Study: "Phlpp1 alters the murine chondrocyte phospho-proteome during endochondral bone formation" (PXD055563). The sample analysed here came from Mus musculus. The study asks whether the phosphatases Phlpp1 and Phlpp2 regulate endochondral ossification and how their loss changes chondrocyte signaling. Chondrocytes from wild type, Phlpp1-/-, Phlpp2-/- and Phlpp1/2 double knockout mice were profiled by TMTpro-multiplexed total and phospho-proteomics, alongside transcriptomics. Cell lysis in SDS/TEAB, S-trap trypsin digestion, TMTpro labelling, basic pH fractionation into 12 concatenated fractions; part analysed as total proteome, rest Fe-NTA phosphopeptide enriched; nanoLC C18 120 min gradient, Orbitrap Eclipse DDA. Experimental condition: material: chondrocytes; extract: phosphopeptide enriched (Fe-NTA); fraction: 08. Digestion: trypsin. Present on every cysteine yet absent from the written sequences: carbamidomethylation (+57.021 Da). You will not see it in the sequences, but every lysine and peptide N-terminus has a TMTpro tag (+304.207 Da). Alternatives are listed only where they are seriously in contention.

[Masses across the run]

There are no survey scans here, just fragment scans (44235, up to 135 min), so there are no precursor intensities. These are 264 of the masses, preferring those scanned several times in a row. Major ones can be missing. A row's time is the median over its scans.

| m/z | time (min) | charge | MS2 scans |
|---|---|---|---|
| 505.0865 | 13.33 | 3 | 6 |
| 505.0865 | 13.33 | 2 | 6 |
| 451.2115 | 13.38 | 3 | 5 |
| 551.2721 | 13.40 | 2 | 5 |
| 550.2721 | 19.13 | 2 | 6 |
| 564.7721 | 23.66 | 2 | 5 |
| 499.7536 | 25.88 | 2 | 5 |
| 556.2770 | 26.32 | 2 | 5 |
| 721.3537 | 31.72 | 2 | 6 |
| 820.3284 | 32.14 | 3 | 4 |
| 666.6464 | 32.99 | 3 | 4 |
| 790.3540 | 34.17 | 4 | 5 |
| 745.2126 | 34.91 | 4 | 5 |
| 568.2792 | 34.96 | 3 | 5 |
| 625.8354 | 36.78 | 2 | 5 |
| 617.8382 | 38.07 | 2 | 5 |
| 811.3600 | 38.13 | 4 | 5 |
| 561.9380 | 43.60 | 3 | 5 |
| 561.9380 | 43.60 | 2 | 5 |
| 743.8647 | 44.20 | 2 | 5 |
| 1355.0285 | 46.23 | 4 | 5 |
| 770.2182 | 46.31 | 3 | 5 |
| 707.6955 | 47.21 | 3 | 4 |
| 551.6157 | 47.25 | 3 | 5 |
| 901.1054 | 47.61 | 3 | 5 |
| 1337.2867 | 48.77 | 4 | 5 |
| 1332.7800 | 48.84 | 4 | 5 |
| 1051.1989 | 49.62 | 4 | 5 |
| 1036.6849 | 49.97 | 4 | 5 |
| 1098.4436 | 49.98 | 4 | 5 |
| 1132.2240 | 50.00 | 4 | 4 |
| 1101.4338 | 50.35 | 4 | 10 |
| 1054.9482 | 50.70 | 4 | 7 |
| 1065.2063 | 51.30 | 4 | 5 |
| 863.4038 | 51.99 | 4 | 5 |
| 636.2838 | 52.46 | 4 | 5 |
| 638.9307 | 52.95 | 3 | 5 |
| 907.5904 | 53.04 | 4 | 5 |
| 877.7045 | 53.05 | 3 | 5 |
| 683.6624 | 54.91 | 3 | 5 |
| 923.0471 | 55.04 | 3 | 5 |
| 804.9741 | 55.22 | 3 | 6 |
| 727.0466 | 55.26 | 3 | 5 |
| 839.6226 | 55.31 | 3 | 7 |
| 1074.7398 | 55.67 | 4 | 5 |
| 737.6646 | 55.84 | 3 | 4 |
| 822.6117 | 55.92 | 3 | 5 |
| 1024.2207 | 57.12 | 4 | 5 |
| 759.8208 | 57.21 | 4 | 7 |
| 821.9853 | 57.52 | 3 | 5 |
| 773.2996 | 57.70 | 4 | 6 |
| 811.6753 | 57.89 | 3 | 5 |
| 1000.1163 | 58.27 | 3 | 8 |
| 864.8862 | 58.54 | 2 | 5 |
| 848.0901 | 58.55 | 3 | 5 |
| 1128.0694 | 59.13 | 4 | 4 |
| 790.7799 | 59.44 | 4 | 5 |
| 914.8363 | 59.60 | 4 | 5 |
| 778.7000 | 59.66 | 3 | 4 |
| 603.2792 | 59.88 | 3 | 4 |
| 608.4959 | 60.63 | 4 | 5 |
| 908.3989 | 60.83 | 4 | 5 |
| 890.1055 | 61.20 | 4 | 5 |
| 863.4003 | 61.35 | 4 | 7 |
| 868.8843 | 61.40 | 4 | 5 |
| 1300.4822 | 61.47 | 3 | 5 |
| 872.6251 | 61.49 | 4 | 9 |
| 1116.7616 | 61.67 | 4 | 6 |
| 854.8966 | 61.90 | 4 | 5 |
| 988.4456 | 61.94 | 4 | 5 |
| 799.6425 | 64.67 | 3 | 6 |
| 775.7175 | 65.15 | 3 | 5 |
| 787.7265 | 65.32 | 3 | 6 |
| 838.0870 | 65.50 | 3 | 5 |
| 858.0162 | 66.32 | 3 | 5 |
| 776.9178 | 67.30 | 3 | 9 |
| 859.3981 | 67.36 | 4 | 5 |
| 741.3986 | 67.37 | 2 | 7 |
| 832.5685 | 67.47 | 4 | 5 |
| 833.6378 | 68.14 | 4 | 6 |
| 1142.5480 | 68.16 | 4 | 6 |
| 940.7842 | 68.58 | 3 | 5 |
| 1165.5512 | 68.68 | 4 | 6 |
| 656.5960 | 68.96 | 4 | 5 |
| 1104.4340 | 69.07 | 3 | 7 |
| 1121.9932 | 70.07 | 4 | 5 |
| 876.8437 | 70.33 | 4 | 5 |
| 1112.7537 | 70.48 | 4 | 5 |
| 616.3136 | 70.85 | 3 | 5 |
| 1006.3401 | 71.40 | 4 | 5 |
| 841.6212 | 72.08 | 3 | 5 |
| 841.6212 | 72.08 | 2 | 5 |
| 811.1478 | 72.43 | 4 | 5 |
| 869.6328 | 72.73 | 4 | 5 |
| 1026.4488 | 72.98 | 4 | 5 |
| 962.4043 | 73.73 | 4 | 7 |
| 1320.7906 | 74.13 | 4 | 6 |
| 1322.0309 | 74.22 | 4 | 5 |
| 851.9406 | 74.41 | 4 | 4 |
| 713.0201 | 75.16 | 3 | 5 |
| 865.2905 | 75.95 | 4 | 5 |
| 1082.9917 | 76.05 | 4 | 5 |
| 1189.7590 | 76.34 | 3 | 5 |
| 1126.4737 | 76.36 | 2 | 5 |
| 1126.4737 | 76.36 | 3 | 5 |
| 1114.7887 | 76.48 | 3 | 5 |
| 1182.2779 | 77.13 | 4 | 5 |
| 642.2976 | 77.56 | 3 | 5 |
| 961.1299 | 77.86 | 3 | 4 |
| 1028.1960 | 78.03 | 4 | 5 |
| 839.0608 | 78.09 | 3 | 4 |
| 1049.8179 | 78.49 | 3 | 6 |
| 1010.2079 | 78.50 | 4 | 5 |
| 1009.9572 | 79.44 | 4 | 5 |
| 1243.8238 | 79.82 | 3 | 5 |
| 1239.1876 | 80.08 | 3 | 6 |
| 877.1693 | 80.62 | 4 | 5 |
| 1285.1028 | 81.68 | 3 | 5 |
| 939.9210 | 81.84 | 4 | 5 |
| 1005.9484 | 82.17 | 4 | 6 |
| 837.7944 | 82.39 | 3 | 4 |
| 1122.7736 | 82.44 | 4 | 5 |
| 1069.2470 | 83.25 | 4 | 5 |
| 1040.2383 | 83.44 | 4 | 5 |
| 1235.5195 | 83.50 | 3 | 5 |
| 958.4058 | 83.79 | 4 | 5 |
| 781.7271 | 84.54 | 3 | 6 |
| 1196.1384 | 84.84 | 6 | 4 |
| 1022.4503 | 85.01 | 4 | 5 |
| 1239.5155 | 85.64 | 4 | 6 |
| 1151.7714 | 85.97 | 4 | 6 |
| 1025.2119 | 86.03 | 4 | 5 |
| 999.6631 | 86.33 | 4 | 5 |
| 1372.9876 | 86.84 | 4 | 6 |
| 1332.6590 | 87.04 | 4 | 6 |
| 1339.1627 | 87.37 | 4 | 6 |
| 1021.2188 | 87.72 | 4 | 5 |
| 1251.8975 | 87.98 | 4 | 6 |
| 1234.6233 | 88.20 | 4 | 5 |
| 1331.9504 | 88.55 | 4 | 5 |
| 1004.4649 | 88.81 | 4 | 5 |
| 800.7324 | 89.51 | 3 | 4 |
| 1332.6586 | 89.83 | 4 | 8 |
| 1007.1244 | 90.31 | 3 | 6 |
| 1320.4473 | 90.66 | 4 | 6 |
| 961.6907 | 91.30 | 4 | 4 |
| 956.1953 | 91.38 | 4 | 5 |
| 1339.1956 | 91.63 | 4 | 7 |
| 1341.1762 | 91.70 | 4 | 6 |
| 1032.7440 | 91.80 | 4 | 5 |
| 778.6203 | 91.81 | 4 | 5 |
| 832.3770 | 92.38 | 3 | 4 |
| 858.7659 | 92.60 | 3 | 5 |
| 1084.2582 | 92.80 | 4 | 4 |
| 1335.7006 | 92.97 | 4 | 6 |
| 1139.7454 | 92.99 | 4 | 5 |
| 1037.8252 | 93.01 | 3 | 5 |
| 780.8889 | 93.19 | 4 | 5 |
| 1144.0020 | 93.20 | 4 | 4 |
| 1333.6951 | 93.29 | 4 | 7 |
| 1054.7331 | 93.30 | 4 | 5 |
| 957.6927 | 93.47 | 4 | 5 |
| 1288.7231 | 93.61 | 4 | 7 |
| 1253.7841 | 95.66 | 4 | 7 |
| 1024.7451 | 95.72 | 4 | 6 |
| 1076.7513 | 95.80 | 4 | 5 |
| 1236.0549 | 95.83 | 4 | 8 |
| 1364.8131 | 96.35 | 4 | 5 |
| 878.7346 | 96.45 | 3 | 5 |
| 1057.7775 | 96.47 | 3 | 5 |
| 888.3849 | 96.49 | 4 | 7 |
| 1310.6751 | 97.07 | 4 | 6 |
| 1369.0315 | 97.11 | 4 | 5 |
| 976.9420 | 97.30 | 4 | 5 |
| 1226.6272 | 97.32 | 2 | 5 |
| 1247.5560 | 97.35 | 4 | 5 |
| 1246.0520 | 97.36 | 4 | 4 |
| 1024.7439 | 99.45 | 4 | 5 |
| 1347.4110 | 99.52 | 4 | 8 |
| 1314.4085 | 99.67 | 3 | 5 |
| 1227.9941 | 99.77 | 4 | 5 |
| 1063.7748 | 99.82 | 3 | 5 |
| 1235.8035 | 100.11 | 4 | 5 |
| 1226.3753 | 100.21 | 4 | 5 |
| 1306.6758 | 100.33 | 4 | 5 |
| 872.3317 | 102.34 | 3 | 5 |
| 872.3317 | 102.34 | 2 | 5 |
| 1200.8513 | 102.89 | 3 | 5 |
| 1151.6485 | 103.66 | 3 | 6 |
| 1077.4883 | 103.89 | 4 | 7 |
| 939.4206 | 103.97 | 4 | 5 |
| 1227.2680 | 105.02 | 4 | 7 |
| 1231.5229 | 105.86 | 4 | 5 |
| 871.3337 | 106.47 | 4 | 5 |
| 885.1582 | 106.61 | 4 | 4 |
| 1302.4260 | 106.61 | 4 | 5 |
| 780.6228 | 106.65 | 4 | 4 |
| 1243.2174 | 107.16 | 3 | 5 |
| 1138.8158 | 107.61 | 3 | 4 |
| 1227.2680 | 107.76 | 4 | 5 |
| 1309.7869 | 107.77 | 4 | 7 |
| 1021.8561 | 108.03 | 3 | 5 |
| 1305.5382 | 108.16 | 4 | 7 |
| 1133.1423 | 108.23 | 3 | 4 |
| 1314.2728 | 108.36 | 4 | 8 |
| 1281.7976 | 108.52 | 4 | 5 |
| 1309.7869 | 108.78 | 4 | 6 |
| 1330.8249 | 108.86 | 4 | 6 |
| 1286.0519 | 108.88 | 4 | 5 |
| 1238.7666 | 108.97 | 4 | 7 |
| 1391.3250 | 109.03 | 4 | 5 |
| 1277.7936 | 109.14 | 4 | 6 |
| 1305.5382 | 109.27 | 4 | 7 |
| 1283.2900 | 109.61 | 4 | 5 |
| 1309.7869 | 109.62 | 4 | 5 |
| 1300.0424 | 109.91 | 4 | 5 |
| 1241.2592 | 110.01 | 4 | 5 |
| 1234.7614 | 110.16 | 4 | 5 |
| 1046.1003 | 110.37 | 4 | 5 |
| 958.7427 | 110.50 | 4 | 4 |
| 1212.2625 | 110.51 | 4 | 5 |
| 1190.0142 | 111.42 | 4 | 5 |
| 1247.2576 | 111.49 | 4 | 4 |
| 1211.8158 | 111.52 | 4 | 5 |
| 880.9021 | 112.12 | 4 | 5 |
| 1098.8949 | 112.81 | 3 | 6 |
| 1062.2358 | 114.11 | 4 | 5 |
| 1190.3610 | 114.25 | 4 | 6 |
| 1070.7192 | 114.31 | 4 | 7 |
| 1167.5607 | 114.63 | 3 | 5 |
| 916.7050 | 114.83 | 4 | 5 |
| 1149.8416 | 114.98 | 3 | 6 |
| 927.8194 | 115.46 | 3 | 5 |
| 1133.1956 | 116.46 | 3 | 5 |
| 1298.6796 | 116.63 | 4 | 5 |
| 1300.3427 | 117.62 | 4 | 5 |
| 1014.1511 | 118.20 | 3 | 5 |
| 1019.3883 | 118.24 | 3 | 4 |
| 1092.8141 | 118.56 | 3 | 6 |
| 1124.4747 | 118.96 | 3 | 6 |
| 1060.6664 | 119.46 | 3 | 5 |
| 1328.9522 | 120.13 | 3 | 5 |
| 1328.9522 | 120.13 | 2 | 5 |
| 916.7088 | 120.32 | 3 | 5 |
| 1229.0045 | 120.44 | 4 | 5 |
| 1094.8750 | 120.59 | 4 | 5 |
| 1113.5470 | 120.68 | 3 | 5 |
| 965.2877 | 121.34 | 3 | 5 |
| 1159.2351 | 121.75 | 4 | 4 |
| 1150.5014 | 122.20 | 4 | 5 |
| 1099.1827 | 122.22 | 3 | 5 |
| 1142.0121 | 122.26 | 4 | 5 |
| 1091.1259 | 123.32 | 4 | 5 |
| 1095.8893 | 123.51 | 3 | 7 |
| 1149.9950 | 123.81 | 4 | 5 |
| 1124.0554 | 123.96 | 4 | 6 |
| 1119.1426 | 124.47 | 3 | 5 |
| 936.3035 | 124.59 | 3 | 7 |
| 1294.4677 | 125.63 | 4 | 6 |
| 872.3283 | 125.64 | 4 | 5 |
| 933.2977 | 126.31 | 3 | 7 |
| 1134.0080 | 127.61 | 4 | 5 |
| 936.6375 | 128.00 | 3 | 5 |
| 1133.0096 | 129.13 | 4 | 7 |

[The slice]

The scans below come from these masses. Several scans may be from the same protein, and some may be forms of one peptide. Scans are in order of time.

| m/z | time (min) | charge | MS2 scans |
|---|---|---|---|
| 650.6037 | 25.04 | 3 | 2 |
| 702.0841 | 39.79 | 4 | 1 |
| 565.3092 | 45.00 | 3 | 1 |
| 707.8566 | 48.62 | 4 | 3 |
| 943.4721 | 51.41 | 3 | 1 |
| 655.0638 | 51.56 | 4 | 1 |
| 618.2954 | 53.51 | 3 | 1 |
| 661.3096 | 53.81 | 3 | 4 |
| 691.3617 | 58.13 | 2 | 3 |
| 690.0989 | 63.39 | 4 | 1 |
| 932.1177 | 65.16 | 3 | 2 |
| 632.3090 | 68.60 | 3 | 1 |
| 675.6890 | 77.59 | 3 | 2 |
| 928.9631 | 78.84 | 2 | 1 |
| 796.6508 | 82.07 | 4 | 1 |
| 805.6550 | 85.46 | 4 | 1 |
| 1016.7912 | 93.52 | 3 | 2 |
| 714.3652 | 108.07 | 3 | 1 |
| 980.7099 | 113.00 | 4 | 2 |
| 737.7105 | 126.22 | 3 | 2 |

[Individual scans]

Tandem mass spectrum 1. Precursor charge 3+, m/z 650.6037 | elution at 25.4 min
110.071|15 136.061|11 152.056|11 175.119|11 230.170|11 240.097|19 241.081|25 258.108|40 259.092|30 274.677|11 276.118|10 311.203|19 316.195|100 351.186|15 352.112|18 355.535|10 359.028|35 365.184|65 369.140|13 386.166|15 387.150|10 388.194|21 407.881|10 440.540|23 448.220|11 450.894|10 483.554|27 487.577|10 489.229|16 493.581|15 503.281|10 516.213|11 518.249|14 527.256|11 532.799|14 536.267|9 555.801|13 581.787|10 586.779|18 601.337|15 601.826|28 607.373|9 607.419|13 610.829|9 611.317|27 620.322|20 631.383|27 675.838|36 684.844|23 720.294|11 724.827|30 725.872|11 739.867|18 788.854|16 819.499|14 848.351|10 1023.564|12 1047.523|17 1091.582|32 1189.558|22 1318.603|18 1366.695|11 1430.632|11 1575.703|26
Labelled peaks:
m/z 276.118: y2
m/z 274.677: b2^2+
m/z 365.184: b3^2+
m/z 258.108: y2-H2O
m/z 259.092: y2-NH3
m/z 386.166: y3-H2O
m/z 387.150: y3-NH3
m/z 631.383: b3-H3PO4
m/z 316.195: b3-H3PO4^2+
m/z 448.220: b5-H3PO4^2+
m/z 527.256: b7-H3PO4^2+
m/z 724.827: b10-H3PO4^2+
m/z 788.854: b11-H3PO4^2+
m/z 110.071: imm(H)
Possible sequences: {"SRT[Phospho]PS[Phospho]ASHEEQQE": "85%", "SRT[Phospho]PSAS[Phospho]HEEQQE": "10%"}
Protein: Small glutamine-rich tetratricopeptide repeat-containing protein alpha (Sgta, Q8BJU0)

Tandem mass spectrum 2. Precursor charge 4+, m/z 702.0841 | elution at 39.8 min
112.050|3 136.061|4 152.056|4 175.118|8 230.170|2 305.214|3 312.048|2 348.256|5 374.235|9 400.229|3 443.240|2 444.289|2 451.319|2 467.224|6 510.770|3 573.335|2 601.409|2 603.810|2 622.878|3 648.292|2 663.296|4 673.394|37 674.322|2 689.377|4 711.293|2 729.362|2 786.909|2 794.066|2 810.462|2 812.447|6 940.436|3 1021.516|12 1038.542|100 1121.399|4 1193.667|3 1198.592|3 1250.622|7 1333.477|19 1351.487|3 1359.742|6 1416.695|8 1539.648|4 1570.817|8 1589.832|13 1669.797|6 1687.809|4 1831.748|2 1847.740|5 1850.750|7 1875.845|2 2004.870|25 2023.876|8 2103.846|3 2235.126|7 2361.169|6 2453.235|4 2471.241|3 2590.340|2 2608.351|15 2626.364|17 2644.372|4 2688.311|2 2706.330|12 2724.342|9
Labelled peaks:
m/z 175.118: y1
m/z 400.229: y3
m/z 812.447: y6
m/z 1038.542: y8
m/z 1250.622: y10
m/z 1021.516: y8-NH3
m/z 510.770: y8-H2O^2+
m/z 1416.695: y12-H3PO4
m/z 786.909: y13-H3PO4^2+
m/z 1193.667: b8-H3PO4
m/z 729.362: b10-H3PO4^2+
m/z 1669.797: b12-H3PO4
m/z 305.214: intact tag
Possible sequences: {"S[Phospho]PITTNHRPS[Phospho]PDPEQQRPQR": "85%", "none of these": "15%"}
Protein: Transcription factor ETV6 (Etv6, P97360)

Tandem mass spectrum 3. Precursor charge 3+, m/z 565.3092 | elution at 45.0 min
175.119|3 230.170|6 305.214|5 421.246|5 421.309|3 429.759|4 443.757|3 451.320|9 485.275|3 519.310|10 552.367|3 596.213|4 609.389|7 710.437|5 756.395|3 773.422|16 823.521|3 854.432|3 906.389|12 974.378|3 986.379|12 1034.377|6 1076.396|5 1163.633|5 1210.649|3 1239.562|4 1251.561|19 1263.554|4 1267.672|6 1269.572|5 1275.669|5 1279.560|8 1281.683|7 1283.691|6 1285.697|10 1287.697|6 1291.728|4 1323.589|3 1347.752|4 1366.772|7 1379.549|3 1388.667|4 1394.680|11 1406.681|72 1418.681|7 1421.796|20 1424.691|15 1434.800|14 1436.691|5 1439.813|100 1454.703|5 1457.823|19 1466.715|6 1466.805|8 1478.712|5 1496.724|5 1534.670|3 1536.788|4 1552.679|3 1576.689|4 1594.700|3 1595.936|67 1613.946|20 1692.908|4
Labelled peaks:
m/z 451.320: y1
m/z 552.367: y2
m/z 609.389: y3
m/z 710.437: y4
m/z 823.521: y5
m/z 773.422: b5-H3PO4
m/z 443.757: b6-H3PO4^2+
m/z 305.214: intact tag
Possible sequences: {"GREGS[Phospho]LTGTK": "90%"}
Protein: Brefeldin A-inhibited guanine nucleotide-exchange protein 1 (Arfgef1, G3X9K3)

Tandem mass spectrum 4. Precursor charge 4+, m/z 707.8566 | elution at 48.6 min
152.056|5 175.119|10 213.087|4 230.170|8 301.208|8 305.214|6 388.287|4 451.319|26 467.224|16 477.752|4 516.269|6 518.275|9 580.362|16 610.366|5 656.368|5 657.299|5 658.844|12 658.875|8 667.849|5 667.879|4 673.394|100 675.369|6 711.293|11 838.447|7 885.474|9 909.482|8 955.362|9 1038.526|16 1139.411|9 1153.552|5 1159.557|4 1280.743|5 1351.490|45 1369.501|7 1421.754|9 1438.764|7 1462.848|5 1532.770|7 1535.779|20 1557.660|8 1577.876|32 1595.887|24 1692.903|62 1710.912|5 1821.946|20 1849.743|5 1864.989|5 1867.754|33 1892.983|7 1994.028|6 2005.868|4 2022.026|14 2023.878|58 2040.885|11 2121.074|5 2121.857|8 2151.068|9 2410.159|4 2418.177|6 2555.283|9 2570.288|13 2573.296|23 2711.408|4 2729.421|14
Labelled peaks:
m/z 451.319: y1
m/z 580.362: y2
m/z 838.447: y4
m/z 909.482: y5
m/z 1038.526: y6
m/z 1153.552: y7
m/z 1280.743: b5
m/z 1462.848: b7-H3PO4
m/z 1577.876: b8-H3PO4
m/z 1692.903: b9-H3PO4
m/z 1821.946: b10-H3PO4
m/z 1892.983: b11-H3PO4
m/z 2022.026: b12-H3PO4
m/z 2151.068: b13-H3PO4
m/z 305.214: intact tag
Possible sequences: {"EREKEIS[Phospho]DDEAEEEK": "99%"}
Protein: Heat shock protein HSP 90-beta (Hsp90ab1, P11499)

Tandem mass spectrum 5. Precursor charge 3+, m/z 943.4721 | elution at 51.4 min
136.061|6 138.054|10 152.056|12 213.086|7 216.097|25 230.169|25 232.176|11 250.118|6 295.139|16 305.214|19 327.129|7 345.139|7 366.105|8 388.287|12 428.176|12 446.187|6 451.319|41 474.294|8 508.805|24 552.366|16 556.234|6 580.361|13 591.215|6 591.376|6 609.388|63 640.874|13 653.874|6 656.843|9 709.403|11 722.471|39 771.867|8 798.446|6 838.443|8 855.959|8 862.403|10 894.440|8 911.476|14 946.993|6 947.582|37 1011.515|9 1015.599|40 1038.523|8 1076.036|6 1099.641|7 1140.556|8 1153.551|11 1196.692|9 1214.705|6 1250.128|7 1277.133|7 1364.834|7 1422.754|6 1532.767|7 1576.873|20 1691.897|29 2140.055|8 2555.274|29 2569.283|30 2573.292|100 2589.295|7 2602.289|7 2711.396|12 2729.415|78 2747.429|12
Same neutral mass as scan 4, at another charge, but 3 min later. Shared peaks include that scan's y1, y2, y4, y6 and y7.
Labelled peaks:
m/z 451.319: y1
m/z 580.361: y2
m/z 709.403: y3
m/z 838.443: y4
m/z 1038.523: y6
m/z 1153.551: y7
m/z 640.874: b5^2+
m/z 911.476: b10-H3PO4^2+
m/z 946.993: b11-H3PO4^2+
m/z 1011.515: b12-H3PO4^2+
m/z 1076.036: b13-H3PO4^2+
m/z 1140.556: b14-H3PO4^2+
m/z 305.214: intact tag
Possible sequences: {"EREKEIS[Phospho]DDEAEEEK": "90%"}
Protein: Heat shock protein HSP 90-beta (Hsp90ab1, P11499)

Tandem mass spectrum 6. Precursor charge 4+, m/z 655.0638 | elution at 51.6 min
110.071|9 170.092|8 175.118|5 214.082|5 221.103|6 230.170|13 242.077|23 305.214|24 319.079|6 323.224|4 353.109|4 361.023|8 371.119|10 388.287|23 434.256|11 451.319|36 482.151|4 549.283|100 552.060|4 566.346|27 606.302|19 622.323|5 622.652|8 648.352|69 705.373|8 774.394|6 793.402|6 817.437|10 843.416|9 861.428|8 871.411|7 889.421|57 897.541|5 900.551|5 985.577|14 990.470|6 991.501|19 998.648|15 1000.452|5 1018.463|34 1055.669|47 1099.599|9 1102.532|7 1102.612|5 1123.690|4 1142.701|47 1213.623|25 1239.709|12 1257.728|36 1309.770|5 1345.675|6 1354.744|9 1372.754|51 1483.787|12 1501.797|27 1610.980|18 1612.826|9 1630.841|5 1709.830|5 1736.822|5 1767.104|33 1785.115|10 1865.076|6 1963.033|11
Labelled peaks:
m/z 451.319: y1
m/z 566.346: y2
m/z 998.648: y3
m/z 1055.669: y4
m/z 1142.701: y5
m/z 1257.728: y6
m/z 1372.754: y7
m/z 1501.797: y8
m/z 1630.841: y9
m/z 434.256: b1
m/z 549.283: b2
m/z 648.352: b3
m/z 705.373: b4
m/z 1239.709: y6-H2O
m/z 1354.744: y7-H2O
m/z 1483.787: y8-H2O
m/z 1612.826: y9-H2O
m/z 774.394: b5-H3PO4
m/z 889.421: b6-H3PO4
m/z 1018.463: b7-H3PO4
m/z 305.214: intact tag
Possible sequences: {"EDVGS[Phospho]DEEDDSGKDK": "98%"}
Protein: Heat shock protein HSP 90-beta (Hsp90ab1, P11499)

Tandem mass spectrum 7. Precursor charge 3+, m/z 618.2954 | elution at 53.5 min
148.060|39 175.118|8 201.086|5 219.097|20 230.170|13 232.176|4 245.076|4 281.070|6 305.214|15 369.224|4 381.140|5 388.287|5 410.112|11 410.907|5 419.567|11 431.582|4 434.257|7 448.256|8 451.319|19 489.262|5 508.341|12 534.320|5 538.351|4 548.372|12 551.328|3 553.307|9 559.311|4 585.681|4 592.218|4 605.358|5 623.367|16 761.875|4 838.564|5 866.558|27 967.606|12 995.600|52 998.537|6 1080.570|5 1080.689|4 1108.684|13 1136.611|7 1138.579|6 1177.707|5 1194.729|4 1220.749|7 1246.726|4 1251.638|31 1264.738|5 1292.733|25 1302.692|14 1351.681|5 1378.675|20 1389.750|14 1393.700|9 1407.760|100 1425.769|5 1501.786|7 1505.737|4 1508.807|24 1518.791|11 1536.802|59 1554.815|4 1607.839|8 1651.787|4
Labelled peaks:
m/z 148.060: y1
m/z 219.097: y2
m/z 434.257: b1
m/z 866.558: b2
m/z 995.600: b3
m/z 1108.684: b4
m/z 1505.737: b7
m/z 201.086: y2-H2O
m/z 1177.707: b5-H3PO4
m/z 1292.733: b6-H3PO4
m/z 1407.760: b7-H3PO4
m/z 1536.802: b8-H3PO4
m/z 1607.839: b9-H3PO4
m/z 838.564: a2
m/z 967.606: a3
m/z 1080.689: a4
m/z 245.076: internal DE
m/z 305.214: intact tag
Possible sequences: {"EKEIS[Phospho]DDEAE": "99%"}
Protein: Heat shock protein HSP 90-beta (Hsp90ab1, P11499)

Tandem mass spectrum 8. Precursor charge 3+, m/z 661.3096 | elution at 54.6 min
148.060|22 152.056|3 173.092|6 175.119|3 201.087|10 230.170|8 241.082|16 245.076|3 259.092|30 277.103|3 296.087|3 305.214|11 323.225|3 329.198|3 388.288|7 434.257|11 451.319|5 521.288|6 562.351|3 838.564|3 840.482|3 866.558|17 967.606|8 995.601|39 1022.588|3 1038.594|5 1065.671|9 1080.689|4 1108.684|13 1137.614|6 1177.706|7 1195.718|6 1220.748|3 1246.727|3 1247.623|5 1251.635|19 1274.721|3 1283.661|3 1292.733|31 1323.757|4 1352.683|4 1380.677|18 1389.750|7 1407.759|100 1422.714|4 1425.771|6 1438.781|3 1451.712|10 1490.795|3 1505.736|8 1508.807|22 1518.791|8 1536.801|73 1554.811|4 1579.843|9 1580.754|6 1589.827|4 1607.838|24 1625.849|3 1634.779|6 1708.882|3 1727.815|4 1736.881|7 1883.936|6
Relative to scan 7, this peptide measures about 129.04 Da heavier. The peaks in common include scan 7's b1, b2, b3, b4, b7 and y1.
Labelled peaks:
m/z 148.060: y1
m/z 277.103: y2
m/z 434.257: b1
m/z 866.558: b2
m/z 995.601: b3
m/z 1108.684: b4
m/z 1505.736: b7
m/z 1634.779: b8
m/z 259.092: y2-H2O
m/z 1177.706: b5-H3PO4
m/z 1292.733: b6-H3PO4
m/z 1407.759: b7-H3PO4
m/z 1536.801: b8-H3PO4
m/z 1607.838: b9-H3PO4
m/z 1736.881: b10-H3PO4
m/z 838.564: a2
m/z 967.606: a3
m/z 1080.689: a4
m/z 173.092: internal EA-CO
m/z 201.087: internal EA
m/z 245.076: internal DE
m/z 562.351: internal KE
m/z 305.214: intact tag
Possible sequences: {"EKEIS[Phospho]DDEAEE": "99%"}
Protein: Heat shock protein HSP 90-beta (Hsp90ab1, P11499)

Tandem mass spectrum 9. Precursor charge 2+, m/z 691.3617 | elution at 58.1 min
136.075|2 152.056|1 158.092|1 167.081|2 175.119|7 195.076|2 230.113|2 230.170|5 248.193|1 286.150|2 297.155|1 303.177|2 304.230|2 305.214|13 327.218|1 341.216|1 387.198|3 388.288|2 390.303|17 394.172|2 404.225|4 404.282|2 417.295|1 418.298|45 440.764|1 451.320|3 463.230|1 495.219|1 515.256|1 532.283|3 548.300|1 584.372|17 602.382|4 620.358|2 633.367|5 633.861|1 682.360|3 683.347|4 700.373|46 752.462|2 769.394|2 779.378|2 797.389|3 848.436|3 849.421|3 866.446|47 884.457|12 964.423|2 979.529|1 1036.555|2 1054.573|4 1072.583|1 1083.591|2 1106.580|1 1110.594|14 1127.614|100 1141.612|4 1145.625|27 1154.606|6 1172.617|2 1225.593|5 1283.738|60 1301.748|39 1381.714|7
Labelled peaks:
m/z 175.119: y1
m/z 303.177: y2
m/z 404.225: y3
m/z 532.283: y4
m/z 700.373: y6
m/z 964.423: y8
m/z 418.298: b1
m/z 158.092: y1-NH3
m/z 286.150: y2-NH3
m/z 387.198: y3-NH3
m/z 515.256: y4-NH3
m/z 683.347: y6-NH3
m/z 769.394: y7-H3PO4
m/z 866.446: y8-H3PO4
m/z 584.372: b3-H3PO4
m/z 752.462: b5-H3PO4
m/z 390.303: a1
m/z 1381.714: precursor
m/z 297.155: internal PAQ
m/z 305.214: intact tag
Possible sequences: {"LPS[Phospho]PAQTQR": "99%"}
Protein: MICAL-like protein 2 (Micall2, Q3TN34)

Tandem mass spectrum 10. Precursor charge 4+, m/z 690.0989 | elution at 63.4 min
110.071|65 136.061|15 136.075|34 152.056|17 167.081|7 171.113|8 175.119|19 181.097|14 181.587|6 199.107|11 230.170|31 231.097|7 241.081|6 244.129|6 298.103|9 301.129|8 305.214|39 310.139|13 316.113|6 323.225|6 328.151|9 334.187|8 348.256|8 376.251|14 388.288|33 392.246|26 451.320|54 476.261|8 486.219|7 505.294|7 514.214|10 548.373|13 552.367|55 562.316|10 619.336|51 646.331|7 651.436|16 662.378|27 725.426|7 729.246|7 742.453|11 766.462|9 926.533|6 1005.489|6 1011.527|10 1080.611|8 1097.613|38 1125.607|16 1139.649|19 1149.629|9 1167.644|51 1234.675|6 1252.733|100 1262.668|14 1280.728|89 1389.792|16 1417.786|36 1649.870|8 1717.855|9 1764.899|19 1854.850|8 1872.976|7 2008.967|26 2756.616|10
Labelled peaks:
m/z 451.320: y1
m/z 552.367: y2
m/z 651.436: y3
m/z 766.462: y4
m/z 392.246: b1
m/z 742.453: b4
m/z 926.533: b6
m/z 1080.611: b8
m/z 1167.644: b9
m/z 1280.728: b10
m/z 1417.786: b11
m/z 725.426: b4-NH3
m/z 1149.629: b9-H2O
m/z 1649.870: b13-H3PO4
m/z 1764.899: b14-H3PO4
m/z 2008.967: b16-H3PO4
m/z 1139.649: a9
m/z 1252.733: a10
m/z 1389.792: a11
m/z 301.129: internal HY
m/z 110.071: imm(H)
m/z 136.075: imm(Y)
m/z 305.214: intact tag
Possible sequences: {"SPPRPSPGSLHYS[Phospho]DEDVTK": "98%"}
Protein: Protein sidekick-2 (Sdk2, Q6V4S5)

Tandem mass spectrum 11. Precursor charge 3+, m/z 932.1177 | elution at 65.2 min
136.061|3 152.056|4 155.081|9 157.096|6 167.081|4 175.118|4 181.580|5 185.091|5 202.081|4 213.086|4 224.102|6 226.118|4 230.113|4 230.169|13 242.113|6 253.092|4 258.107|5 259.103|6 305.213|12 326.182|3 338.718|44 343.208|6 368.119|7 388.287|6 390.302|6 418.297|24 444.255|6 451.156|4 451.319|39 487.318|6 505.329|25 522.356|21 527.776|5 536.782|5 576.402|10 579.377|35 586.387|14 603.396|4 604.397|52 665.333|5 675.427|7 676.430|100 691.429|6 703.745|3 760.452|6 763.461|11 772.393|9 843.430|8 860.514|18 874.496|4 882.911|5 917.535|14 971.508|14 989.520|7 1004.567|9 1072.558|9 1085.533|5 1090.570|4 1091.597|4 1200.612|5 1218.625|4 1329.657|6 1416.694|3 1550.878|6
Labelled peaks:
m/z 451.319: y1
m/z 522.356: y2
m/z 579.377: y3
m/z 676.430: y4
m/z 338.718: y4^2+
m/z 763.461: y5
m/z 860.514: y6
m/z 917.535: y7
m/z 1004.567: y8
m/z 1091.597: y9
m/z 418.297: b1
m/z 505.329: b2
m/z 604.397: b3
m/z 691.429: b4
m/z 487.318: b2-H2O
m/z 586.387: b3-H2O
m/z 760.452: b5-H3PO4
m/z 874.496: b6-H3PO4
m/z 989.520: b7-H3PO4
m/z 1090.570: b8-H3PO4
m/z 1218.625: b9-H3PO4
m/z 390.302: a1
m/z 576.402: a3
m/z 155.081: internal GP
m/z 157.096: internal PS-CO
m/z 167.081: internal PS-H2O
m/z 185.091: internal PS
m/z 202.081: internal NS
m/z 224.102: internal SGP-H2O
m/z 226.118: internal PGA
m/z 230.113: internal TQ
m/z 242.113: internal SGP
m/z 258.107: internal QE
m/z 259.103: internal SGN
m/z 305.213: intact tag
Possible sequences: {"LSVSS[Phospho]NDTQESGNSSGPSPGAK": "90%"}
Protein: Brefeldin A-inhibited guanine nucleotide-exchange protein 1 (Arfgef1, G3X9K3)

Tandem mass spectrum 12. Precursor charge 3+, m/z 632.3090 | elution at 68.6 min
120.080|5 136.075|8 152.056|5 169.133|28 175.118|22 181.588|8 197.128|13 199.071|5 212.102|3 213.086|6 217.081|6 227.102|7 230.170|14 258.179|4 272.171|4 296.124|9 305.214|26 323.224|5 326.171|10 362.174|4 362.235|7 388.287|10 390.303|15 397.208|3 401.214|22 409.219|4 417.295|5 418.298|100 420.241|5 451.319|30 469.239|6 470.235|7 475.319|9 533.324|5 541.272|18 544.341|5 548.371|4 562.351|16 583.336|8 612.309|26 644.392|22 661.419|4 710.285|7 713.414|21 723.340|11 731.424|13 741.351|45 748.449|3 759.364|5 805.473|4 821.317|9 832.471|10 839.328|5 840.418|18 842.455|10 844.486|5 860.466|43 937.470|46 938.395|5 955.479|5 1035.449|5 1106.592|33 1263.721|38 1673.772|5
Labelled peaks:
m/z 175.118: y1
m/z 401.214: y3
m/z 710.285: y6
m/z 839.328: y7
m/z 938.395: y8
m/z 1035.449: y9
m/z 418.298: b1
m/z 644.392: b3
m/z 731.424: b4
m/z 860.466: b5
m/z 470.235: y4-H3PO4
m/z 541.272: y5-H3PO4
m/z 612.309: y6-H3PO4
m/z 741.351: y7-H3PO4
m/z 821.317: y7-H2O
m/z 840.418: y8-H3PO4
m/z 937.470: y9-H3PO4
m/z 469.239: y9-H3PO4^2+
m/z 713.414: b4-H2O
m/z 842.455: b5-H2O
m/z 390.303: a1
m/z 832.471: a5
m/z 169.133: internal PV-CO
m/z 197.128: internal PV
m/z 199.071: internal ES-H2O
m/z 217.081: internal ES
m/z 227.102: internal PE
m/z 326.171: internal EPV
m/z 397.208: internal PVEA
m/z 305.214: intact tag
Possible sequences: {"LPESEPVEAAS[Phospho]PER": "99%"}
Protein: Threonylcarbamoyl-AMP synthase (Yrdc, Q3U5F4)

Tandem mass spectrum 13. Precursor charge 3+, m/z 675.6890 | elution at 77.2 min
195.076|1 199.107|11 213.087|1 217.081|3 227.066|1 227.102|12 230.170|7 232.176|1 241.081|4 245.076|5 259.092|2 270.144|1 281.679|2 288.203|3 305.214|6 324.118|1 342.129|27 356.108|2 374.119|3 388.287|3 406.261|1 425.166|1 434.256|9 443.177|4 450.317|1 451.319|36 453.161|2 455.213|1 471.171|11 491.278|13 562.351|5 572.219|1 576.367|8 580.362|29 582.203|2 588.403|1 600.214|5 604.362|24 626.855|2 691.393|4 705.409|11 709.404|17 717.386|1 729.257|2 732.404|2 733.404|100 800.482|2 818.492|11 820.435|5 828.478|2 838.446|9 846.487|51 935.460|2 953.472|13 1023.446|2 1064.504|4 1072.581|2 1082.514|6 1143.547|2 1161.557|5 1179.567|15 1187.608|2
Labelled peaks:
m/z 451.319: y1
m/z 580.362: y2
m/z 709.404: y3
m/z 838.446: y4
m/z 953.472: y5
m/z 1082.514: y6
m/z 1179.567: y7
m/z 434.256: b1
m/z 491.278: b2
m/z 604.362: b3
m/z 733.404: b4
m/z 846.487: b5
m/z 1072.581: b7
m/z 1187.608: b8
m/z 562.351: y2-H2O
m/z 281.679: y2-H2O^2+
m/z 691.393: y3-H2O
m/z 820.435: y4-H2O
m/z 935.460: y5-H2O
m/z 1064.504: y6-H2O
m/z 1161.557: y7-H2O
m/z 828.478: b5-H2O
m/z 406.261: a1
m/z 576.367: a3
m/z 705.409: a4
m/z 818.492: a5
m/z 199.107: internal PE-CO
m/z 217.081: internal ED-CO
m/z 227.066: internal ED-H2O
m/z 227.102: internal PE
m/z 241.081: internal EE-H2O
m/z 245.076: internal ED
m/z 259.092: internal EE
m/z 324.118: internal PED-H2O
m/z 342.129: internal PED
m/z 356.108: internal EDE-H2O
m/z 374.119: internal EDE
m/z 455.213: internal LPED
m/z 471.171: internal PEDE
m/z 600.214: internal PEDEE
m/z 729.257: internal PEDEEE
m/z 305.214: intact tag
Possible sequences: {"EGLELPEDEEEK": "99%"}
Protein: Heat shock protein HSP 90-beta (Hsp90ab1, P11499) (or a close relative)

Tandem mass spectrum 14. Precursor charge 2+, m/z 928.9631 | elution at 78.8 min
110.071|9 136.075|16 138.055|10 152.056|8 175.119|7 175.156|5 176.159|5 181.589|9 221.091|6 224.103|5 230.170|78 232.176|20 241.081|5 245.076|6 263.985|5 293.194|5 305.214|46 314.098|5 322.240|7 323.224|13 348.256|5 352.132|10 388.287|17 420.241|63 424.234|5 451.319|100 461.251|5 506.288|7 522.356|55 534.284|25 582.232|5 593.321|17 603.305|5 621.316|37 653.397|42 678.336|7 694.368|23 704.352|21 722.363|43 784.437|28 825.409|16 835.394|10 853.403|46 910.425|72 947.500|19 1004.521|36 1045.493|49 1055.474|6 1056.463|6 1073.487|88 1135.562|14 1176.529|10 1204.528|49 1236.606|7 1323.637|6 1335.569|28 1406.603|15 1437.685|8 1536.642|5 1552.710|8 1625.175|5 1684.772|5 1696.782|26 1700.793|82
Labelled peaks:
m/z 451.319: y1
m/z 522.356: y2
m/z 653.397: y3
m/z 784.437: y4
m/z 947.500: y5
m/z 1004.521: y6
m/z 1135.562: y7
m/z 1236.606: y8
m/z 1323.637: y9
m/z 1437.685: y10
m/z 420.241: b1
m/z 534.284: b2
m/z 621.316: b3
m/z 722.363: b4
m/z 853.403: b5
m/z 910.425: b6
m/z 1073.487: b7
m/z 1204.528: b8
m/z 1335.569: b9
m/z 1406.603: b10
m/z 603.305: b3-H2O
m/z 704.352: b4-H2O
m/z 835.394: b5-H2O
m/z 1055.474: b7-H2O
m/z 1056.463: b7-NH3
m/z 506.288: a2
m/z 593.321: a3
m/z 694.368: a4
m/z 825.409: a5
m/z 1045.493: a7
m/z 1176.529: a8
m/z 221.091: internal GY
m/z 352.132: internal MGY
m/z 136.075: imm(Y)
m/z 305.214: intact tag
Possible sequences: {"DNSTMGYMMAK": "99%"}
Protein: Heat shock protein HSP 90-beta (Hsp90ab1, P11499)

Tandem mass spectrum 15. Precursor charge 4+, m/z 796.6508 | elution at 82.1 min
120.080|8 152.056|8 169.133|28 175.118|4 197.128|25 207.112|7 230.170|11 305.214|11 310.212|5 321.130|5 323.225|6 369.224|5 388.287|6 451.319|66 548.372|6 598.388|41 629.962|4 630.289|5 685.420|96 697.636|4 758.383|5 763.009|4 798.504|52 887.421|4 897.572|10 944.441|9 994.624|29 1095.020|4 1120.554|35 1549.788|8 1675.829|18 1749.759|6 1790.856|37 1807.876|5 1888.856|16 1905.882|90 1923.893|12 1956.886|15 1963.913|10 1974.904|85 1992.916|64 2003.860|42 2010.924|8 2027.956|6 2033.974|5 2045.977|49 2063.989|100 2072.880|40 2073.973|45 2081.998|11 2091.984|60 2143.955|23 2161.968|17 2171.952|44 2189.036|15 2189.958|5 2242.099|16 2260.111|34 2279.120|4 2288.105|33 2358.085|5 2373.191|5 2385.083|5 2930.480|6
Labelled peaks:
m/z 451.319: y1
m/z 598.388: y2
m/z 685.420: y3
m/z 798.504: y4
m/z 897.572: y5
m/z 994.624: y6
m/z 1120.554: b7
m/z 630.289: b14^3+
m/z 2003.860: b15
m/z 697.636: b16^3+
m/z 2189.958: b17
m/z 763.009: b18^3+
m/z 1675.829: b13-H3PO4
m/z 1790.856: b14-H3PO4
m/z 1905.882: b15-H3PO4
m/z 1992.916: b16-H3PO4
m/z 2072.880: b16-H2O
m/z 2091.984: b17-H3PO4
m/z 2171.952: b17-H2O
m/z 2189.036: b18-H3PO4
m/z 1095.020: b18-H3PO4^2+
m/z 2288.105: b19-H3PO4
m/z 2161.968: a17
m/z 169.133: internal VP-CO
m/z 197.128: internal VP
m/z 310.212: internal PVI
m/z 120.080: imm(F)
m/z 305.214: intact tag
Possible sequences: {"RESEAQDS[Phospho]VSRGSDDSVPVISFK": "30%", "RESEAQDSVSRGS[Phospho]DDSVPVISFK": "30%", "RESEAQDSVS[Phospho]RGSDDSVPVISFK": "20%", "RESEAQDSVSRGSDDS[Phospho]VPVISFK": "20%"}
Protein: Ribosomal protein S6 kinase delta-1 (Rps6kc1, Q8BLK9)

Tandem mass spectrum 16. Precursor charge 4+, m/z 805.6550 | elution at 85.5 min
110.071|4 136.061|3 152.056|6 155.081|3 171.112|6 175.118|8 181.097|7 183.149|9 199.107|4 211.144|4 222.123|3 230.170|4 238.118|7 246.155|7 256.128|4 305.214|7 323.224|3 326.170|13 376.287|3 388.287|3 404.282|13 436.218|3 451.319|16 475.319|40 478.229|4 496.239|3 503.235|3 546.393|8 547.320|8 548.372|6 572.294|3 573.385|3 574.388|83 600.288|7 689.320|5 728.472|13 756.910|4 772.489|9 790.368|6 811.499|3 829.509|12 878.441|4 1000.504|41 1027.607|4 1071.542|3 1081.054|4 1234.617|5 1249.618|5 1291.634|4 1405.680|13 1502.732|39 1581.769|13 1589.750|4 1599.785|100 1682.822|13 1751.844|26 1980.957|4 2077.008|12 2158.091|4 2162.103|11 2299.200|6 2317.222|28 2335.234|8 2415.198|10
Labelled peaks:
m/z 175.118: y1
m/z 246.155: y2
m/z 689.320: y6
m/z 790.368: y7
m/z 1000.504: y9
m/z 1234.617: y11
m/z 1291.634: y12
m/z 1405.680: y14
m/z 1502.732: y15
m/z 1599.785: y16
m/z 404.282: b1
m/z 475.319: b2
m/z 574.388: b3
m/z 772.489: b5
m/z 829.509: b6
m/z 1027.607: b8
m/z 1581.769: y16-H2O
m/z 1682.822: y17-H3PO4
m/z 811.499: b6-H2O
m/z 376.287: a1
m/z 546.393: a3
m/z 155.081: internal GP
m/z 171.112: internal AV
m/z 181.097: internal PT-H2O
m/z 183.149: internal PL-CO
m/z 199.107: internal PT
m/z 211.144: internal PL
m/z 238.118: internal PTG-H2O
m/z 256.128: internal PTG
m/z 326.170: internal PLD
m/z 503.235: internal PGGGPH
m/z 110.071: imm(H)
m/z 305.214: intact tag
Possible sequences: {"VAVPTGPTPLDST[Phospho]PPGGGPHPLTGQEEAR": "70%", "VAVPTGPTPLDS[Phospho]TPPGGGPHPLTGQEEAR": "25%"}
Protein: Ubiquitin carboxyl-terminal hydrolase 19 (Usp19, Q3UJD6)

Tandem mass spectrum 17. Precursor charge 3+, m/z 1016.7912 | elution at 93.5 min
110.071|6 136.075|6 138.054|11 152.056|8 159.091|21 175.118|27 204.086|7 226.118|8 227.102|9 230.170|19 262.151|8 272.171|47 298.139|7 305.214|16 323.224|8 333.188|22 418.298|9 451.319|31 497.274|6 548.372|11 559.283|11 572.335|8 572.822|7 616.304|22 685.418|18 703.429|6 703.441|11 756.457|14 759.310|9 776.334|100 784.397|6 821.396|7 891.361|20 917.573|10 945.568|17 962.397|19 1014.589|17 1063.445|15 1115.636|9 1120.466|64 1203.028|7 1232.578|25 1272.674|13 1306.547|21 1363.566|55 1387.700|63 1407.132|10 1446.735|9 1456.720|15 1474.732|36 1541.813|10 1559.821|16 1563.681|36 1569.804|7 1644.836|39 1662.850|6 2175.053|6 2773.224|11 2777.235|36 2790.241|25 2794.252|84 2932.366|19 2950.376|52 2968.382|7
Labelled peaks:
m/z 175.118: y1
m/z 262.151: y2
m/z 333.188: y3
m/z 559.283: y5
m/z 616.304: y6
m/z 776.334: y7
m/z 891.361: y8
m/z 962.397: y9
m/z 1063.445: y10
m/z 1120.466: y11
m/z 1306.547: y12
m/z 1363.566: y13
m/z 1563.681: y15
m/z 418.298: b1
m/z 703.441: b3
m/z 945.568: b5
m/z 759.310: y7-NH3
m/z 1014.589: b6-H3PO4
m/z 1272.674: b8-H3PO4
m/z 1387.700: b9-H3PO4
m/z 1474.732: b10-H3PO4
m/z 1644.836: b12-H3PO4
m/z 2175.053: b17-H3PO4
m/z 917.573: a5
m/z 227.102: internal PE
m/z 298.139: internal PEA
m/z 159.091: imm(W)
m/z 305.214: intact tag
Possible sequences: {"LERLES[Phospho]EEDSIGWGTADCGPEASR": "99%"}
Protein: Mitogen-activated protein kinase kinase kinase 4 (Map3k4, O08648)

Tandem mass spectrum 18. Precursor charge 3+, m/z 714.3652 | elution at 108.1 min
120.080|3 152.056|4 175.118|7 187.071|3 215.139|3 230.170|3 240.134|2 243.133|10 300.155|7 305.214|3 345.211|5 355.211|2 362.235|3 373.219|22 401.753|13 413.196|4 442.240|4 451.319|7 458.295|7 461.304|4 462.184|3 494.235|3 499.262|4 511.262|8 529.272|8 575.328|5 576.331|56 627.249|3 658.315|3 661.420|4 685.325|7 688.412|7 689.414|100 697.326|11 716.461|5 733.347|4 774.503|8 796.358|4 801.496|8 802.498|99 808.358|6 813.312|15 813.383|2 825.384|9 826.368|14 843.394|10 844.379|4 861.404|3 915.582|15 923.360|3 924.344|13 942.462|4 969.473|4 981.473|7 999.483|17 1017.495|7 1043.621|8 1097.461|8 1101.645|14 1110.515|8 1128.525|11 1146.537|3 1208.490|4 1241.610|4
Labelled peaks:
m/z 175.118: y1
m/z 373.219: y3
m/z 627.249: y5
m/z 813.312: y7
m/z 1097.461: y10
m/z 362.235: b1
m/z 461.304: b2
m/z 576.331: b3
m/z 689.414: b4
m/z 802.498: b5
m/z 915.582: b6
m/z 1101.645: b8
m/z 355.211: y3-H2O
m/z 442.240: y4-H3PO4
m/z 529.272: y5-H3PO4
m/z 658.315: y6-H3PO4
m/z 843.394: y8-H3PO4
m/z 923.360: y8-H2O
m/z 924.344: y8-NH3
m/z 462.184: y8-H2O^2+
m/z 942.462: y9-H3PO4
m/z 999.483: y10-H3PO4
m/z 1128.525: y11-H3PO4
m/z 1208.490: y11-H2O
m/z 1241.610: y12-H3PO4
m/z 661.420: a4
m/z 774.503: a5
m/z 187.071: internal EG
m/z 215.139: internal LE-CO
m/z 243.133: internal LE
m/z 300.155: internal LEG
m/z 305.214: intact tag
Possible sequences: {"GVDLLLEGVQGESS[Phospho]PTR": "95%"}
Protein: Ribosomal protein S6 kinase delta-1 (Rps6kc1, Q8BLK9)

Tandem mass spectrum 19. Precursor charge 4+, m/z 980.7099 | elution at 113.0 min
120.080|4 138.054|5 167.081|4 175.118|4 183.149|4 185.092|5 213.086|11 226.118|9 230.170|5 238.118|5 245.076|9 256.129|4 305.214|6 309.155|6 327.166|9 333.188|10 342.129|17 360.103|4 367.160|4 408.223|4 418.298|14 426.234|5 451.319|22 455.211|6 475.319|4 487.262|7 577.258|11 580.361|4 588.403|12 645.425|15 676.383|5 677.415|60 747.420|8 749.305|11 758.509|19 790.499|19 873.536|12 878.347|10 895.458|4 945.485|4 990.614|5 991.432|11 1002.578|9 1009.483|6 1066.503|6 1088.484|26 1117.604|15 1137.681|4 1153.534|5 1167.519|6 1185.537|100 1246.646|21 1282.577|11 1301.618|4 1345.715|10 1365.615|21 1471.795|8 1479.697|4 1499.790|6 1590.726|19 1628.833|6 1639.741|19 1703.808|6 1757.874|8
Labelled peaks:
m/z 175.118: y1
m/z 333.188: y3
m/z 577.258: y5
m/z 749.305: y7
m/z 878.347: y8
m/z 991.432: y9
m/z 1088.484: y10
m/z 1185.537: y11
m/z 1639.741: y15
m/z 418.298: b1
m/z 475.319: b2
m/z 588.403: b3
m/z 645.425: b4
m/z 758.509: b5
m/z 873.536: b6
m/z 1002.578: b7
m/z 1117.604: b8
m/z 1246.646: b9
m/z 1345.715: b10
m/z 1167.519: y11-H2O
m/z 1499.790: b12-H3PO4
m/z 1628.833: b13-H3PO4
m/z 1757.874: b14-H3PO4
m/z 167.081: internal PS-H2O
m/z 185.092: internal PS
m/z 213.086: internal PD
m/z 238.118: internal PSA-H2O
m/z 245.076: internal DE
m/z 256.129: internal PSA
m/z 327.166: internal PSAA
m/z 342.129: internal PDE
m/z 360.103: internal DED
m/z 426.234: internal PSAAV
m/z 455.211: internal PDEI
m/z 305.214: intact tag
Possible sequences: {"LGLGIDEDEVT[Phospho]AEEPSAAVPDEIPPLEGDEDASR": "95%"}
Protein: Heat shock protein HSP 90-beta (Hsp90ab1, P11499)

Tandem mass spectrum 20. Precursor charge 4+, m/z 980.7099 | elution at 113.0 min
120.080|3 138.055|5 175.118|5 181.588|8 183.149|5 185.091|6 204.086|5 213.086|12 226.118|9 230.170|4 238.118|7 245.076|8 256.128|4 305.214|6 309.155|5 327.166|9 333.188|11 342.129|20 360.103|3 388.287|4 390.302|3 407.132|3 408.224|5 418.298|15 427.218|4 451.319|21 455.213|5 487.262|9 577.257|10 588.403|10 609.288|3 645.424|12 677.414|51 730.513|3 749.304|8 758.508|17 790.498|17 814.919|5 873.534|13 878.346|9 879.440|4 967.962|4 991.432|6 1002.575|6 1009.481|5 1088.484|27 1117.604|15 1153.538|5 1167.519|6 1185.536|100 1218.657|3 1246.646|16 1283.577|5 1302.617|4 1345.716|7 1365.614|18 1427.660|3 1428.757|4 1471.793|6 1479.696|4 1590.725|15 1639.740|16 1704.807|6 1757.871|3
Same precursor as scan 19 and at about the same time. Shared peaks include that scan's y3, y5, y7, y8, y9, y10, y11 and y15.
Labelled peaks:
m/z 175.118: y1
m/z 333.188: y3
m/z 577.257: y5
m/z 749.304: y7
m/z 878.346: y8
m/z 991.432: y9
m/z 1088.484: y10
m/z 1185.536: y11
m/z 1427.660: y13
m/z 1639.740: y15
m/z 418.298: b1
m/z 588.403: b3
m/z 645.424: b4
m/z 758.508: b5
m/z 873.534: b6
m/z 1002.575: b7
m/z 1117.604: b8
m/z 1246.646: b9
m/z 1345.716: b10
m/z 1167.519: y11-H2O
m/z 1428.757: b11-H3PO4
m/z 1757.871: b14-H3PO4
m/z 390.302: a1
m/z 730.513: a5
m/z 1218.657: a9
m/z 185.091: internal PS
m/z 213.086: internal PD
m/z 238.118: internal PSA-H2O
m/z 245.076: internal DE
m/z 256.128: internal PSA
m/z 327.166: internal PSAA
m/z 342.129: internal PDE
m/z 360.103: internal DED
m/z 455.213: internal PDEI
m/z 609.288: internal PPLEGD
m/z 305.214: intact tag
Possible sequences: {"LGLGIDEDEVT[Phospho]AEEPSAAVPDEIPPLEGDEDASR": "95%"}
Protein: Heat shock protein HSP 90-beta (Hsp90ab1, P11499)

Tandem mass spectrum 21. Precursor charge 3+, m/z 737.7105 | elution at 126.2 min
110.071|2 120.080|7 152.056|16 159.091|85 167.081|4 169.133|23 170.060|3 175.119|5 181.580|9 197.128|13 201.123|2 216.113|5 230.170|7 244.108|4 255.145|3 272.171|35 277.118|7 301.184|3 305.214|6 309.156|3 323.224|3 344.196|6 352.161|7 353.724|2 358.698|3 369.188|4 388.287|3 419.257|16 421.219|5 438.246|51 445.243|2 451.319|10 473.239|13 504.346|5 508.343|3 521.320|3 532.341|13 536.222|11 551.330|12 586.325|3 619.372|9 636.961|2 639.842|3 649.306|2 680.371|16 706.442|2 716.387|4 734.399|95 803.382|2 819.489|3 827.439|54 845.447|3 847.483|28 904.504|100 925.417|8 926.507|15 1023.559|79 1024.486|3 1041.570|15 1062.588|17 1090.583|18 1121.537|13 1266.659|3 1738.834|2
Labelled peaks:
m/z 175.119: y1
m/z 272.171: y2
m/z 536.222: y4
m/z 649.306: y5
m/z 925.417: y7
m/z 1024.486: y8
m/z 1121.537: y9
m/z 419.257: b1
m/z 532.341: b2
m/z 619.372: b3
m/z 734.399: b4
m/z 847.483: b5
m/z 904.504: b6
m/z 1090.583: b7
m/z 255.145: y2-NH3
m/z 438.246: y4-H3PO4
m/z 551.330: y5-H3PO4
m/z 680.371: y6-H3PO4
m/z 827.439: y7-H3PO4
m/z 926.507: y8-H3PO4
m/z 1023.559: y9-H3PO4
m/z 1266.659: y11-H3PO4
m/z 716.387: b4-H2O
m/z 504.346: a2
m/z 819.489: a5
m/z 1062.588: a7
m/z 169.133: internal PV-CO
m/z 197.128: internal PV
m/z 201.123: internal LS
m/z 216.113: internal GW-CO
m/z 244.108: internal GW
m/z 277.118: internal FE
m/z 344.196: internal PVF
m/z 473.239: internal PVFE
m/z 586.325: internal PVFEI
m/z 120.080: imm(F)
m/z 159.091: imm(W)
m/z 305.214: intact tag
Possible sequences: {"NLSDIGWPVFEIPS[Phospho]PR": "99%"}
Protein: Mitogen-activated protein kinase kinase kinase 4 (Map3k4, O08648)

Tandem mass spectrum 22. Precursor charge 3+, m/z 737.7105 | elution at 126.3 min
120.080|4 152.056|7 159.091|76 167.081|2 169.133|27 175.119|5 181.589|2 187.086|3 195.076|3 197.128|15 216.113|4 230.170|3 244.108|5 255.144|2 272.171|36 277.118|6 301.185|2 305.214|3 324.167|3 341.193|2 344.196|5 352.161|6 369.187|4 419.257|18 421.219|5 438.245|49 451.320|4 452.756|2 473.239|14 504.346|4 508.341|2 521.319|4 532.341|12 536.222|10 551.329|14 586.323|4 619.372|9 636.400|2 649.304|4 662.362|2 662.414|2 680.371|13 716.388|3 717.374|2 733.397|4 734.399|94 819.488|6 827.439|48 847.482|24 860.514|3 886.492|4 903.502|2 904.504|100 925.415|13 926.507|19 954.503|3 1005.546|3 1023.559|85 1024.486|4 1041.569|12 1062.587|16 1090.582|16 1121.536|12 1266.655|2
The same precursor as scan 21 and at about the same time. Recurring here: scan 21's b7, y1, y2, y4, y5, y7, y8 and y9.
Labelled peaks:
m/z 175.119: y1
m/z 272.171: y2
m/z 536.222: y4
m/z 649.304: y5
m/z 925.415: y7
m/z 1024.486: y8
m/z 1121.536: y9
m/z 419.257: b1
m/z 532.341: b2
m/z 619.372: b3
m/z 734.399: b4
m/z 847.482: b5
m/z 904.504: b6
m/z 1090.582: b7
m/z 255.144: y2-NH3
m/z 341.193: y3-H3PO4
m/z 438.245: y4-H3PO4
m/z 551.329: y5-H3PO4
m/z 680.371: y6-H3PO4
m/z 827.439: y7-H3PO4
m/z 926.507: y8-H3PO4
m/z 1023.559: y9-H3PO4
m/z 1266.655: y11-H3PO4
m/z 716.388: b4-H2O
m/z 717.374: b4-NH3
m/z 886.492: b6-H2O
m/z 504.346: a2
m/z 819.488: a5
m/z 1062.587: a7
m/z 169.133: internal PV-CO
m/z 197.128: internal PV
m/z 216.113: internal GW-CO
m/z 244.108: internal GW
m/z 277.118: internal FE
m/z 344.196: internal PVF
m/z 473.239: internal PVFE
m/z 586.323: internal PVFEI
m/z 120.080: imm(F)
m/z 159.091: imm(W)
m/z 305.214: intact tag
Possible sequences: {"NLSDIGWPVFEIPS[Phospho]PR": "99%"}
Protein: Mitogen-activated protein kinase kinase kinase 4 (Map3k4, O08648)

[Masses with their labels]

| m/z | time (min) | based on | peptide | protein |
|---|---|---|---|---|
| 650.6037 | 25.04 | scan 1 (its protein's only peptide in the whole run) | SRT[Phospho]PS[Phospho]ASHEEQQE (site uncertain) | Sgta (rests on one peptide) |
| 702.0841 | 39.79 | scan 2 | S[Phospho]PITTNHRPS[Phospho]PDPEQQRPQR | Etv6 |
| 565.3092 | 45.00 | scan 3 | GREGS[Phospho]LTGTK | Arfgef1 |
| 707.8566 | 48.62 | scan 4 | EREKEIS[Phospho]DDEAEEEK | Hsp90ab1 |
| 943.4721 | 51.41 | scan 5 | EREKEIS[Phospho]DDEAEEEK | Hsp90ab1 |
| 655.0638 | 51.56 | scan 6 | EDVGS[Phospho]DEEDDSGKDK | Hsp90ab1 |
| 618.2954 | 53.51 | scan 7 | EKEIS[Phospho]DDEAE | Hsp90ab1 |
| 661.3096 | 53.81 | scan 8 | EKEIS[Phospho]DDEAEE | Hsp90ab1 |
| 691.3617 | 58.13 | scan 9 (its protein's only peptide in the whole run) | LPS[Phospho]PAQTQR | Micall2 (rests on one peptide) |
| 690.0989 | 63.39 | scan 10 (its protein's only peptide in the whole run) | SPPRPSPGSLHYS[Phospho]DEDVTK | Sdk2 (rests on one peptide) |
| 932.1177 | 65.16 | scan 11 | LSVSS[Phospho]NDTQESGNSSGPSPGAK | Arfgef1 |
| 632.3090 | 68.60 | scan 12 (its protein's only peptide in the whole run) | LPESEPVEAAS[Phospho]PER | Yrdc (rests on one peptide) |
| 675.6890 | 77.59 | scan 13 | EGLELPEDEEEK | Hsp90ab1 (or a close relative) |
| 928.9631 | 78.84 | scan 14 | DNSTMGYMMAK | Hsp90ab1 |
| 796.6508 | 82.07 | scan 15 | RESEAQDS[Phospho]VSRGSDDSVPVISFK (site uncertain) | Rps6kc1 |
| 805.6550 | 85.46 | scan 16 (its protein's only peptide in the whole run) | VAVPTGPTPLDST[Phospho]PPGGGPHPLTGQEEAR (site uncertain) | Usp19 (rests on one peptide) |
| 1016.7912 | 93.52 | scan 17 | LERLES[Phospho]EEDSIGWGTADCGPEASR | Map3k4 |
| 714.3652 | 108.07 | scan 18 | GVDLLLEGVQGESS[Phospho]PTR | Rps6kc1 |
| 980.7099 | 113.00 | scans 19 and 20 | LGLGIDEDEVT[Phospho]AEEPSAAVPDEIPPLEGDEDASR | Hsp90ab1 |
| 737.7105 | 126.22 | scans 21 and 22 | NLSDIGWPVFEIPS[Phospho]PR | Map3k4 |

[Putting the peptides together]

- Scans 3 and 11: 2 peptides of Brefeldin A-inhibited guanine nucleotide-exchange protein 1 (Arfgef1, G3X9K3). These scans cover residues 390-411 and 1072-1081 of its 1846 residues.
- Scans 4, 5, 6, 7, 8, 13, 14, 19 and 20: 7 peptides of Heat shock protein HSP 90-beta (Hsp90ab1, P11499). These scans cover residues 220-234, 251-265, 539-550, 613-623 and 686-719 of its 724 residues. 1 of the peptides could also come from a close relative.
- Scans 15 and 18: 2 peptides of Ribosomal protein S6 kinase delta-1 (Rps6kc1, Q8BLK9). These scans cover residues 268-284 and 646-668 of its 1056 residues.
- Scans 17, 21 and 22: 2 peptides of Mitogen-activated protein kinase kinase kinase 4 (Map3k4, O08648). These scans cover residues 411-426 and 487-510 of its 1597 residues.